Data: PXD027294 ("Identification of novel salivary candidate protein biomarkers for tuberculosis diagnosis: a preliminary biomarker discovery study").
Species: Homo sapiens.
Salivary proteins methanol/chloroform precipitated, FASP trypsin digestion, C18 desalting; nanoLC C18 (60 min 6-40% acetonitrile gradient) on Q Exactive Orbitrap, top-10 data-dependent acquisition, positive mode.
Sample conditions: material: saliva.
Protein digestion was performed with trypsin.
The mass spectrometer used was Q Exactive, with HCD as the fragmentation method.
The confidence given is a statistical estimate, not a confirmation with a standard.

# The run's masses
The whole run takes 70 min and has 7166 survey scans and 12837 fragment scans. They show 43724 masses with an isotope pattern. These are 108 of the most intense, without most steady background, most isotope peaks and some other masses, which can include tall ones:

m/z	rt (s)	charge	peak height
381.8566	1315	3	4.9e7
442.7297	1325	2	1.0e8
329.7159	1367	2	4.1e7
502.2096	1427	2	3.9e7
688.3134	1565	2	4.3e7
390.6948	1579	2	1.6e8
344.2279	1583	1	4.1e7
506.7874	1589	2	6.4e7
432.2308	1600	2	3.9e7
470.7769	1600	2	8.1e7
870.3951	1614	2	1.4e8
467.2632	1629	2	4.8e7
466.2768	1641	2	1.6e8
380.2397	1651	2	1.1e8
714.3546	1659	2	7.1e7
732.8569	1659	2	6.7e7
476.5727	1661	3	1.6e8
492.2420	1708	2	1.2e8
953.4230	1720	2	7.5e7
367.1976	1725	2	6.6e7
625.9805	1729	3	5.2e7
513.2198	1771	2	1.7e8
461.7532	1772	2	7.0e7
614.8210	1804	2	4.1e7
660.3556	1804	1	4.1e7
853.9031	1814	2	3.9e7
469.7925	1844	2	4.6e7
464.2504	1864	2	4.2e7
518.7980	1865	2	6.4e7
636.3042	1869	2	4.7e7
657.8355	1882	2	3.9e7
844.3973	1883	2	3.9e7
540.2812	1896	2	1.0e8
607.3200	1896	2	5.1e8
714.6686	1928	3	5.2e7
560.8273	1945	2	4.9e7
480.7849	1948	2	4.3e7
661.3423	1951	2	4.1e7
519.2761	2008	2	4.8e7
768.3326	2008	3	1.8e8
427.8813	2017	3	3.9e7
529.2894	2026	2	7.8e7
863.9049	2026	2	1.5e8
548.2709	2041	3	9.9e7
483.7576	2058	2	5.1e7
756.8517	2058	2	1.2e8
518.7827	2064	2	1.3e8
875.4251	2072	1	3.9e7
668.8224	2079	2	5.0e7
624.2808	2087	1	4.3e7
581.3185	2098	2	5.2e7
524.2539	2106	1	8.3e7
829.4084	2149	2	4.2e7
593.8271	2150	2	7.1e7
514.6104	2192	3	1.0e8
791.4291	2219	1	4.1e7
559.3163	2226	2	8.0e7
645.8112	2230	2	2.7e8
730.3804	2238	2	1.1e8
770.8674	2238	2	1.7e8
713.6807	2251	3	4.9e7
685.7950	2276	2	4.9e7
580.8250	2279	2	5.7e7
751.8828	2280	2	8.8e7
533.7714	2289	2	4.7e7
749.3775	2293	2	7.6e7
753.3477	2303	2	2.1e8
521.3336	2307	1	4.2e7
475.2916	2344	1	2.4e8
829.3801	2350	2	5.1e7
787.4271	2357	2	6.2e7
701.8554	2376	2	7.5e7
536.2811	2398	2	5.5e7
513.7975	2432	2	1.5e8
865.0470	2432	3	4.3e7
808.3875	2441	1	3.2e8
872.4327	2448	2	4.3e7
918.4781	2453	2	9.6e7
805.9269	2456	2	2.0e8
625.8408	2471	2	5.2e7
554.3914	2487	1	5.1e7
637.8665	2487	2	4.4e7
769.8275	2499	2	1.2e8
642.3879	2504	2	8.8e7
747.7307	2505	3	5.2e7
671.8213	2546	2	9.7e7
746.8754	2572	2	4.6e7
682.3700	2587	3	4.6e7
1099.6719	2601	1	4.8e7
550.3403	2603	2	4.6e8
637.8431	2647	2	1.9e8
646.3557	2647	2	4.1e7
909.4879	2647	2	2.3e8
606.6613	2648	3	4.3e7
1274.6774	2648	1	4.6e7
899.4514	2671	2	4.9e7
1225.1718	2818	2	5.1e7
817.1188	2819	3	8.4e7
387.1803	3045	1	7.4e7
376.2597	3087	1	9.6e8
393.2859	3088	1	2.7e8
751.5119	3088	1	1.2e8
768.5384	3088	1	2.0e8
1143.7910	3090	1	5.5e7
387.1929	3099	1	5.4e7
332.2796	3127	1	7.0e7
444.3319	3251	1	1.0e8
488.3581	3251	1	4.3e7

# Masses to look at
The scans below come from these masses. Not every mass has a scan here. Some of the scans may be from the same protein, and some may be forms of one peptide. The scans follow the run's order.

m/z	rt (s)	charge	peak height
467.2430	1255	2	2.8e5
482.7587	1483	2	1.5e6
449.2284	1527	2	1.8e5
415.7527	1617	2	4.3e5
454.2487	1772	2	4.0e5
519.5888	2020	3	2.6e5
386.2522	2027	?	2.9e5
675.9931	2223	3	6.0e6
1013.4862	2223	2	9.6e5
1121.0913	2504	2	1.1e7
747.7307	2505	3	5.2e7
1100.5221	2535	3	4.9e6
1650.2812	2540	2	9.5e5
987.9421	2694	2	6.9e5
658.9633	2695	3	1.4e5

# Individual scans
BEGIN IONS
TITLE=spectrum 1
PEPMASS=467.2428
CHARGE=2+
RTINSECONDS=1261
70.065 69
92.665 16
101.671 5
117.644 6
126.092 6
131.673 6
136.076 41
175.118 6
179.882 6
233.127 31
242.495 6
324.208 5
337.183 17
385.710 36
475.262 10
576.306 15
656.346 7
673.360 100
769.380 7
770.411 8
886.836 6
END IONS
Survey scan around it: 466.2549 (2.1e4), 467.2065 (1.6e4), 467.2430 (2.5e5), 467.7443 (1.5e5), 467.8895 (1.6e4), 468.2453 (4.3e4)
Fragment assignments: 673.360 y6 | 70.065 Imm-P | 136.076 Imm-Y | 385.710 y7^2 | 233.127 a2 | 337.183 y6^2 | 576.306 y5 | 475.262 y4 | 770.411 y7 | 175.118 y1
Sequences that fit: {"YPPTSVNR": "99%"}
Protein: Polymeric immunoglobulin receptor (PIGR, P01833)

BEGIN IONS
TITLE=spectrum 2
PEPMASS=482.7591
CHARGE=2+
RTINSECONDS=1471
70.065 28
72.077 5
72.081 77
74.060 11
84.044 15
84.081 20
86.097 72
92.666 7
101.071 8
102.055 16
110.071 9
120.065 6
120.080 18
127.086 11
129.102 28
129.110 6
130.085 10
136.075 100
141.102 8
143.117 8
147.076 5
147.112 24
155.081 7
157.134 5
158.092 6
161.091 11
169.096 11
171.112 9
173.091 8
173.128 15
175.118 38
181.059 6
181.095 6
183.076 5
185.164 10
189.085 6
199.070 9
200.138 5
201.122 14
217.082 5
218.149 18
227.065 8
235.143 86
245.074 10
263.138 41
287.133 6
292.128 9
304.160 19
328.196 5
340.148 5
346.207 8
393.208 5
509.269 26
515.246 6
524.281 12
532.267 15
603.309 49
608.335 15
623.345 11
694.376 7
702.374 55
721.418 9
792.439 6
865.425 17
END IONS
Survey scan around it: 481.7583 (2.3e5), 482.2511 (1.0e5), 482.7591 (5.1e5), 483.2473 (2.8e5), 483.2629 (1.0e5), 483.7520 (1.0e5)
Fragment assignments: 136.075 Imm-Y | 235.143 a2 | 72.081 Imm-V | 702.374 y6 | 603.309 y5 | 263.138 b2 | 175.118 y1 | 304.160 y2 | 102.055 Imm-E | 532.267 y4 | 84.044 Imm-E-H2O | 171.112 int(VA) | 143.117 int(VA-CO) | 287.133 y2-NH3 | 158.092 y1-NH3 | 515.246 y4-NH3
Sequences that fit: {"VYVAVEER": "99%"}
Protein: Polymeric immunoglobulin receptor (PIGR, P01833)

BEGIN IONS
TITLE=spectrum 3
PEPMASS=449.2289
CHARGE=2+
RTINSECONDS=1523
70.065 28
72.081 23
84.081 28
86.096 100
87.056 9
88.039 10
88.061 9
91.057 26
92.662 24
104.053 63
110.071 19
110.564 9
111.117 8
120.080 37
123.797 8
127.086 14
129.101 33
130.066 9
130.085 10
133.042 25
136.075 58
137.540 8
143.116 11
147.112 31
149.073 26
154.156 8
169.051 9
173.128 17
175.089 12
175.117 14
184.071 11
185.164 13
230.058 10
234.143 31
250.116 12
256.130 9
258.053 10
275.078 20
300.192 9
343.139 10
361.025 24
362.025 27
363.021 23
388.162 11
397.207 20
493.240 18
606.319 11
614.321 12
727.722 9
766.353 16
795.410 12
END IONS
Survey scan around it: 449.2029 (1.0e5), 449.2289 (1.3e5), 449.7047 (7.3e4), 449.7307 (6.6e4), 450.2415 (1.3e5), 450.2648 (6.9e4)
Fragment assignments: 86.096 Imm-L/I | 136.075 Imm-Y | 129.101 y1-H2O | 147.112 y1 | 234.143 y2 | 84.081 Imm-K-NH3 | 133.042 a1 | 397.207 y3 | 275.078 b2 | 388.162 b3 | 258.053 b2-NH3 | 130.085 y1-NH3 | 87.056 Imm-N
Sequences that fit: {"C(cam)NLLYSK": "95%"}
Protein: Serine protease 27 (PRSS27, Q9BQR3)

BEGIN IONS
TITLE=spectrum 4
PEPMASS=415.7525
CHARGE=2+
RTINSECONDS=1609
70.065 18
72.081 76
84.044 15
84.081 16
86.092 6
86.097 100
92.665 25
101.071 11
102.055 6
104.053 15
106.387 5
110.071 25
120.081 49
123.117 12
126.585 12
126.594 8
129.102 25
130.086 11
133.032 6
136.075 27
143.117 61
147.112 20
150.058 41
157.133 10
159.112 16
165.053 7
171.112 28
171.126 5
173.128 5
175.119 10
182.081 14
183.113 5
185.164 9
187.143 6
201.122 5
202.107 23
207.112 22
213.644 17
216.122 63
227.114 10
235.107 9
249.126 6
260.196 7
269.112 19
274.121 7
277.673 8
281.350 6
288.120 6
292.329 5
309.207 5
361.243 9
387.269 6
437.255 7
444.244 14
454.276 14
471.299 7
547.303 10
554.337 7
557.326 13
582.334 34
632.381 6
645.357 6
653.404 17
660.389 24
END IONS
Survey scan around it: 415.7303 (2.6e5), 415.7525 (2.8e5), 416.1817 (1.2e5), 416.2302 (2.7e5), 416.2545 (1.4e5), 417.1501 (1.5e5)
Fragment assignments: 86.097 Imm-L/I | 72.081 Imm-V | 143.117 a2 | 171.112 b2 | 129.102 y1-H2O | 660.389 y6 | 147.112 y1 | 84.081 Imm-K-NH3 | 84.044 Imm-E-H2O | 130.086 y1-NH3 | 547.303 y5 | 361.243 y3 | 260.196 y2 | 288.120 int(GET) | 102.055 Imm-E
Sequences that fit: {"AVLGETLK": "70%"}
Protein: Polymeric immunoglobulin receptor (PIGR, P01833), if the peptide is right

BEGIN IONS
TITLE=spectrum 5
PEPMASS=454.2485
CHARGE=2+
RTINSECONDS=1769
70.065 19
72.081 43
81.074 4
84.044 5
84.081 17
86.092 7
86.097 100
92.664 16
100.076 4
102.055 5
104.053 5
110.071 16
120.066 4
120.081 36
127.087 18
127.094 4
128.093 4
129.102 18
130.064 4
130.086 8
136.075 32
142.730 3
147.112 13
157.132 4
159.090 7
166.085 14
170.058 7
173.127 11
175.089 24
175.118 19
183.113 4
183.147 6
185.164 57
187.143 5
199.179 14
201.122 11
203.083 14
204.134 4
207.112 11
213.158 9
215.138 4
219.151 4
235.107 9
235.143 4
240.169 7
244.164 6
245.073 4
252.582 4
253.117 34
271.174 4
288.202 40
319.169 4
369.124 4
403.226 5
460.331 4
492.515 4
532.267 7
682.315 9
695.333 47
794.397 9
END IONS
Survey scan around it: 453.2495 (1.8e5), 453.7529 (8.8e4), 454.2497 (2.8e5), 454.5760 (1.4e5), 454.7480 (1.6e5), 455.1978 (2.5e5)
Fragment assignments: 86.097 Imm-L/I | 185.164 a2 | 695.333 y5 | 72.081 Imm-V | 288.202 y2 | 136.075 Imm-Y | 175.118 y1 | 213.158 b2 | 794.397 y6 | 532.267 y4 | 403.226 y3 | 84.044 Imm-E-H2O | 102.055 Imm-E | 245.073 int(ED) | 271.174 y2-NH3
Sequences that fit: {"LVYEDLR": "99%"}
Protein: Polymeric immunoglobulin receptor (PIGR, P01833)

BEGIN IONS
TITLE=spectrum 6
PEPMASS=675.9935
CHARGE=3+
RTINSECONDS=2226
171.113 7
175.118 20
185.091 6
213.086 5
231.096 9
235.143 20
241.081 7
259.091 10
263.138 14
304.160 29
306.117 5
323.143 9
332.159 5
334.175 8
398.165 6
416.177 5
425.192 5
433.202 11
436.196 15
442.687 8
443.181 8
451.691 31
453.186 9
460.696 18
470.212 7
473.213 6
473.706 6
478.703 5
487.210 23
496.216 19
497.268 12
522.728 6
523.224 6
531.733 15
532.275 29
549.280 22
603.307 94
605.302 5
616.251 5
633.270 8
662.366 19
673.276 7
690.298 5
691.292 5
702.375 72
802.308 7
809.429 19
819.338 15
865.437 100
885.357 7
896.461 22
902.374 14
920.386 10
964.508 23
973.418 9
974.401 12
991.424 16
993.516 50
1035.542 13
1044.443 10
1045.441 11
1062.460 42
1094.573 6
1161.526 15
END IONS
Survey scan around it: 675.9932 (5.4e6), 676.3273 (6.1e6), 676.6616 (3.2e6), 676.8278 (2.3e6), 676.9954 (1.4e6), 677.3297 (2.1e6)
Against scan 2, the neutral mass is about 1061.46 Da heavier. The peaks in common include that scan's y1, y2, y4, y5 and y6.
Fragment assignments: 865.437 y7 | 603.307 y5 | 702.375 y6 | 1062.460 b10 | 451.691 b8-H2O^2 | 532.275 y4 | 304.160 y2 | 487.210 b9-H2O^2 | 964.508 y8 | 235.143 int(VY-CO) | 175.118 y1 | 496.216 b9^2 | 460.696 b8^2 | 991.424 b9 | 531.733 b10^2 | 1161.526 b11 | 819.338 b7 | 902.374 b8-H2O | 263.138 int(VY) | 1035.542 y9 | 974.401 b9-NH3 | 1045.441 b10-NH3 | 433.202 y3 | 259.091 int(EE) | 1044.443 b10-H2O | 920.386 b8 | 973.418 b9-H2O | 231.096 int(ET) | 323.143 b3 | 453.186 b4-NH3 | 334.175 int(AVY) | 633.270 b5 | 802.308 b7-NH3 | 171.113 int(AV) | 470.212 b4 | 241.081 int(EE-H2O) | 673.276 b6-NH3 | 523.224 b10-NH3^2 | 522.728 b10-H2O^2 | 616.251 b5-NH3 | 213.086 int(ET-H2O) | 306.117 b3-NH3 | 416.177 y3-NH3 | 690.298 b6
Sequences that fit: {"QGHFYGETAAVYVAVEER": "99%"}
Protein: Polymeric immunoglobulin receptor (PIGR, P01833)

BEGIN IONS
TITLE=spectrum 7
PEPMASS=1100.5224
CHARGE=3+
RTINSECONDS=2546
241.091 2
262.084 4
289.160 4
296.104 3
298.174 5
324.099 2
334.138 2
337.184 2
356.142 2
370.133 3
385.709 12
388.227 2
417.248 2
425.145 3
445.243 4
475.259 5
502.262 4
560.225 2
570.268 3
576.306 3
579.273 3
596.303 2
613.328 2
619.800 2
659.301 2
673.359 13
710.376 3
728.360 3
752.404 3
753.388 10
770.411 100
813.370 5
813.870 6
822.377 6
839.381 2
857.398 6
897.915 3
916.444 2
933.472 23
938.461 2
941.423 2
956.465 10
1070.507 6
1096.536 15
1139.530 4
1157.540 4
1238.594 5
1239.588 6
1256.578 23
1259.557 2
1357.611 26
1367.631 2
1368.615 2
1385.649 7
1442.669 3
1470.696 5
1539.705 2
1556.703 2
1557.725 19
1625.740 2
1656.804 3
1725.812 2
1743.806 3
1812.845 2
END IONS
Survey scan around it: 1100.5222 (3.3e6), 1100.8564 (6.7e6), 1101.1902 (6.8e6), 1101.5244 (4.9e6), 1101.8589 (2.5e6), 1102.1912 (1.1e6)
Against scan 1, this peptide measures about 2366.07 Da heavier. Recurring here: that scan's y4, y5, y6, y6^2, y7 and y7^2.
Fragment assignments: 770.411 y7 | 1357.611 y11 | 933.472 y8 | 1557.725 y13 | 1096.536 y9 | 673.359 y6 | 385.709 y7^2 | 956.465 b9 | 753.388 y7-NH3 | 1385.649 b13 | 857.398 b8 | 1070.507 b10 | 1239.588 b12-NH3 | 475.259 y4 | 298.174 b3 | 1470.696 y12 | 1238.594 b12-H2O | 1157.540 b11 | 502.262 b5 | 445.243 b4 | 1139.530 b11-H2O | 289.160 y2 | 262.084 int(TC(cam)) | 425.145 int(TC(cam)Y) | 728.360 b7 | 752.404 y7-H2O | 1656.804 y14 | 296.104 int(C(cam)Y-CO) | 576.306 y5 | 1442.669 b14 | 337.184 y6^2 | 1368.615 b13-NH3 | 1625.740 b16-H2O | 356.142 int(PEE) | 388.227 y3 | 938.461 b9-H2O | 1556.703 b15 | 324.099 int(C(cam)Y) | 916.444 y8-NH3 | 596.303 int(PPTSVN) | 839.381 b8-H2O | 417.248 a4 | 1367.631 b13-H2O
Sequences that fit: {"SPIFGPEEVNSVEGNSVSITC(cam)YYPPTSVNR": "99%"}
Protein: Polymeric immunoglobulin receptor (PIGR, P01833)

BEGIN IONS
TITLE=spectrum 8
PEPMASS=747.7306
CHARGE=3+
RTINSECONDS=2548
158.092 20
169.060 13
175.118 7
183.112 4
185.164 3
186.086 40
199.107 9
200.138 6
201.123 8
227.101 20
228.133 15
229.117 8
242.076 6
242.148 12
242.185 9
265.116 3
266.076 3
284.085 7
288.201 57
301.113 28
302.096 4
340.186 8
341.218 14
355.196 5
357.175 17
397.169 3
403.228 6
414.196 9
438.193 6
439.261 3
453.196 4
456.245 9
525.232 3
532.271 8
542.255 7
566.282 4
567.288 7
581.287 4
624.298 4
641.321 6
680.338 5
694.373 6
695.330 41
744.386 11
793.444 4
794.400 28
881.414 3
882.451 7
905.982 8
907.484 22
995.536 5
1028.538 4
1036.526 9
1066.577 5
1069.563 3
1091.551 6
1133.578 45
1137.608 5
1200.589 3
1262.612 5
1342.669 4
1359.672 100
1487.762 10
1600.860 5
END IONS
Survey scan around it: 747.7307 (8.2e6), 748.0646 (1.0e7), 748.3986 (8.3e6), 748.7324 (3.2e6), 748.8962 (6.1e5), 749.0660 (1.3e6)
Relative to scan 5, the neutral mass is about 1333.69 Da heavier. The peaks in common include that scan's y1, y2, y3, y4, y5 and y6.
Fragment assignments: 1359.672 y11 | 288.201 y2 | 1133.578 y9 | 695.330 y5 | 186.086 b2 | 794.400 y6 | 301.113 b3 | 907.484 y7 | 227.101 int(PE) | 158.092 a2 | 357.175 int(DLQ) | 228.133 int(QV) | 341.218 int(LQV) | 169.060 b2-NH3 | 242.148 int(LQ) | 744.386 y12^2 | 1487.762 y12 | 242.185 int(LK) | 199.107 int(PE-CO) | 456.245 int(DLQV) | 414.196 b4 | 1036.526 y8 | 532.271 y4 | 905.982 y15-NH3^2 | 201.123 int(DL-CO) | 340.186 int(PEL) | 229.117 int(DL) | 175.118 y1 | 567.288 y9^2 | 284.085 b3-NH3 | 542.255 b5 | 200.138 int(QV-CO) | 641.321 b6 | 403.228 y3 | 1600.860 y13 | 355.196 int(KPE) | 680.338 y11^2 | 1262.612 y10 | 624.298 b6-NH3 | 453.196 int(PEPE) | 1028.538 y17^2 | 566.282 int(PEPEL) | 397.169 b4-NH3 | 525.232 b5-NH3
Sequences that fit: {"NADLQVLKPEPELVYEDLR": "99%"}
Protein: Polymeric immunoglobulin receptor (PIGR, P01833)

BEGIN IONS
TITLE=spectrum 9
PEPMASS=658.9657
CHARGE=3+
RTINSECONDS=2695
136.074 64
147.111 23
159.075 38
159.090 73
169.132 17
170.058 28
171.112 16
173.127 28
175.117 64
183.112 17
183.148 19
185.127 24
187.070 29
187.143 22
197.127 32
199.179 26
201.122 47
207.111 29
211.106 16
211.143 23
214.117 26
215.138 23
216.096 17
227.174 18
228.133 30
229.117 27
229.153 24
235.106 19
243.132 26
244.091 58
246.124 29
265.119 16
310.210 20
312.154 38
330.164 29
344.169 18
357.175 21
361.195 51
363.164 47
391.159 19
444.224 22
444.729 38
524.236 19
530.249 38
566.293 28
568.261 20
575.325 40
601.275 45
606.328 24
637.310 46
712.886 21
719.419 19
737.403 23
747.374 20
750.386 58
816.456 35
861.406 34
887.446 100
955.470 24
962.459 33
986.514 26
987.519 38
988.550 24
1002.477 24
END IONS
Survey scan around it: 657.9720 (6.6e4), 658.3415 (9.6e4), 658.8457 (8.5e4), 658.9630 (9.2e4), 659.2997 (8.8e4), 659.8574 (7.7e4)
Fragment assignments: 159.090 Imm-W | 175.117 y1 | 136.074 Imm-Y | 244.091 b3 | 361.195 y2 | 363.164 a4 | 575.325 y4 | 312.154 int(DTL-H2O) | 159.075 a2 | 861.406 y7 | 962.459 y8 | 330.164 int(DTL) | 187.070 b2 | 747.374 y6 | 391.159 b4 | 344.169 y2-NH3 | 216.096 a3
Sequences that fit: {"DAGFYWC(cam)LTNGDTLWR": "99%"}
Protein: Polymeric immunoglobulin receptor (PIGR, P01833)

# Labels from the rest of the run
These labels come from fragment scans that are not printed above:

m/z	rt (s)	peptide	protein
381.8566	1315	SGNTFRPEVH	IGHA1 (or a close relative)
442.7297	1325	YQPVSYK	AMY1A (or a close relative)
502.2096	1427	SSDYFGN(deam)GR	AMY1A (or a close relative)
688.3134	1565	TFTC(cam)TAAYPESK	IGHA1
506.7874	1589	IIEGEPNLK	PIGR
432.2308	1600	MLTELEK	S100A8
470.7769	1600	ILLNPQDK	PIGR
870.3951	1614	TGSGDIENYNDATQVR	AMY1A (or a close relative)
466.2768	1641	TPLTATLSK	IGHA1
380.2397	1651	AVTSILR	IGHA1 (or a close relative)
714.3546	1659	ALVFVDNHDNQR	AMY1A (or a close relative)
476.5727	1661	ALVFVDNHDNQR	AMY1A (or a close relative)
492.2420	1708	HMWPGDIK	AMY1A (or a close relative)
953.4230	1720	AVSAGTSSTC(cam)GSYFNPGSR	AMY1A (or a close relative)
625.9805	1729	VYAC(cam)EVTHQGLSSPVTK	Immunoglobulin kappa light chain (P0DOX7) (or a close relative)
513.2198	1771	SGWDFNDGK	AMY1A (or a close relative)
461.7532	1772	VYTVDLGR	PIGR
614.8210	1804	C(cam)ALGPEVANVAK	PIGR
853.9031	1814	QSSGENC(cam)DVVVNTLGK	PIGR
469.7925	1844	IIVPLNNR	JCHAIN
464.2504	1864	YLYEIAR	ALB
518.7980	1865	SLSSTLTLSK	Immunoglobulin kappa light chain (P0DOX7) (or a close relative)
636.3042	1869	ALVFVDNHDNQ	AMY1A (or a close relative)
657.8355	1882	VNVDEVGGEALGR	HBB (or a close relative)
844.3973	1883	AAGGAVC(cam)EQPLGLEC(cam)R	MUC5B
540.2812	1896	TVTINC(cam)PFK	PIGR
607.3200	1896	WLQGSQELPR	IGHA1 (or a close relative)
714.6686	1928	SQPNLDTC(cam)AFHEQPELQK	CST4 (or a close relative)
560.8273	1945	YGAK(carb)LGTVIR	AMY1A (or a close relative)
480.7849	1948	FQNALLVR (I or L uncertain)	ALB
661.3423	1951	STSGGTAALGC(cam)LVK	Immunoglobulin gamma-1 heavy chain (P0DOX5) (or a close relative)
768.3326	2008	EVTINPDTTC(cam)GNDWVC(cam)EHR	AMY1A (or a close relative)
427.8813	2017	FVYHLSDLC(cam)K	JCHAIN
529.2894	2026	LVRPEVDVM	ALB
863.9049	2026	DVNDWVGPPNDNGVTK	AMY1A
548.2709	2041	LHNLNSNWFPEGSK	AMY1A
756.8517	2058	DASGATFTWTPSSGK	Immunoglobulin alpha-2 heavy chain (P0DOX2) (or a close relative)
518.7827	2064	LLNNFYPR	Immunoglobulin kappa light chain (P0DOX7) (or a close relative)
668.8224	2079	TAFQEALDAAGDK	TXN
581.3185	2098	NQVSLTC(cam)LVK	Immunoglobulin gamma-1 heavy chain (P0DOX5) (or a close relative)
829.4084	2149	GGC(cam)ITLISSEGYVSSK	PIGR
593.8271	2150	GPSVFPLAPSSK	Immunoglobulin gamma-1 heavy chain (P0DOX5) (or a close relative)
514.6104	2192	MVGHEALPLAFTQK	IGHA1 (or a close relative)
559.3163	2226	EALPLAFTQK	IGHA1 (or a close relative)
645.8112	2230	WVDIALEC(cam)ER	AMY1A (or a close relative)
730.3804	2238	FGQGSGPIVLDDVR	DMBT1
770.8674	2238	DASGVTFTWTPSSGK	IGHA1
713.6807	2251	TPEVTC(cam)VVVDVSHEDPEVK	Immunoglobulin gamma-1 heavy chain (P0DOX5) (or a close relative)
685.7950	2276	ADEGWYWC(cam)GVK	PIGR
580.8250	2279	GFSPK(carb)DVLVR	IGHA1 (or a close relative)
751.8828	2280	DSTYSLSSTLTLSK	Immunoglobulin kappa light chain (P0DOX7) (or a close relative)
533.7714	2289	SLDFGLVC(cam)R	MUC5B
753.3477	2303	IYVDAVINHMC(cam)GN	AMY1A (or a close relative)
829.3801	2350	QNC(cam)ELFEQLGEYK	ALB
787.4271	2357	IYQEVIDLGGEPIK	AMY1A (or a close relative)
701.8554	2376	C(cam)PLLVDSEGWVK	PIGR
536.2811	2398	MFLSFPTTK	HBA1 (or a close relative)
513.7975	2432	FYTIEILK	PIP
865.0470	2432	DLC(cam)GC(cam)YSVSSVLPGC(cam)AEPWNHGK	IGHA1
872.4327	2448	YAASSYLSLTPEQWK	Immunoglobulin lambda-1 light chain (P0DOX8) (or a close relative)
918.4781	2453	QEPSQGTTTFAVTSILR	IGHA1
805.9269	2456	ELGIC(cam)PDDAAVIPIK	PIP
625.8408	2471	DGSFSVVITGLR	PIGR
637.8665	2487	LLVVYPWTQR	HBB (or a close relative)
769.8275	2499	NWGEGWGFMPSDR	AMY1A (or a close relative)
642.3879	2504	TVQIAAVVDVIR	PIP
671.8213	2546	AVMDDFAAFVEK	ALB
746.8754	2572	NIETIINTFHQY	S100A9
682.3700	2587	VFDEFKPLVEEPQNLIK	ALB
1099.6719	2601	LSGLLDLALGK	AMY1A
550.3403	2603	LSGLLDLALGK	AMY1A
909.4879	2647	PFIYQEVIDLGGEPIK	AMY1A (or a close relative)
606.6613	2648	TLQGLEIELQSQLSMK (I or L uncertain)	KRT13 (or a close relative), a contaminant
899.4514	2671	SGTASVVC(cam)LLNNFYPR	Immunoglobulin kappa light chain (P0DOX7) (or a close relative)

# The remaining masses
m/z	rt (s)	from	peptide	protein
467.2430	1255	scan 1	YPPTSVNR	PIGR
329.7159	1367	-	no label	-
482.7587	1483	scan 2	VYVAVEER	PIGR
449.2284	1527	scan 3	C(cam)NLLYSK	PRSS27
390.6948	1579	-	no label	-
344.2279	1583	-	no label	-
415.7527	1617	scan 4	AVLGETLK (uncertain)	PIGR, if the peptide is right
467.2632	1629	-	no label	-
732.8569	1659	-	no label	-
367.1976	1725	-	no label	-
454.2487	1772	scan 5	LVYEDLR	PIGR
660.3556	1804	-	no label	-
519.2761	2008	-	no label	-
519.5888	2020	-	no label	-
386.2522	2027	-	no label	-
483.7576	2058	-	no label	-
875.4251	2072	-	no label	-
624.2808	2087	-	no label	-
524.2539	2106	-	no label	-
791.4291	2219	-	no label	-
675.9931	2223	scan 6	QGHFYGETAAVYVAVEER	PIGR
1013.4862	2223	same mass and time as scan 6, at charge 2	QGHFYGETAAVYVAVEER	PIGR
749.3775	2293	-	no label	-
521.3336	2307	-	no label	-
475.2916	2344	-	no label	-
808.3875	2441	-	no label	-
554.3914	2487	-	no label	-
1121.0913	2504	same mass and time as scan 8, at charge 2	NADLQVLKPEPELVYEDLR	PIGR
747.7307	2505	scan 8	NADLQVLKPEPELVYEDLR	PIGR
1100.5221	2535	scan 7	SPIFGPEEVNSVEGNSVSITC(cam)YYPPTSVNR	PIGR
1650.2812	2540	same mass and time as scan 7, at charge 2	SPIFGPEEVNSVEGNSVSITC(cam)YYPPTSVNR	PIGR
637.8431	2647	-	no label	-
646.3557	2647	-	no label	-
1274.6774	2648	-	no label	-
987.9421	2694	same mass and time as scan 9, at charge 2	DAGFYWC(cam)LTNGDTLWR	PIGR
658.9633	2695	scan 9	DAGFYWC(cam)LTNGDTLWR	PIGR
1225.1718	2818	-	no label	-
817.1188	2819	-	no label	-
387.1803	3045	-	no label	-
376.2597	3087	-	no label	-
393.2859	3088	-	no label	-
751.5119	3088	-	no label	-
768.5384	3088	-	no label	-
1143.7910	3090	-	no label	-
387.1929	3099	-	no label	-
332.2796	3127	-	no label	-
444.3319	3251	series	probably a PEG-type polymer or detergent, in a series 44.026 Da apart in neutral mass	-
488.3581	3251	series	probably a PEG-type polymer or detergent, in a series 44.026 Da apart in neutral mass	-

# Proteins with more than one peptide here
- Scans 1, 2, 5, 6, 7, 8 and 9: 7 peptides of Polymeric immunoglobulin receptor (PIGR, P01833). These scans cover residues 20-49, 232-250, 435-450 and 548-565 of its 764 residues. Scan 4 may belong here too.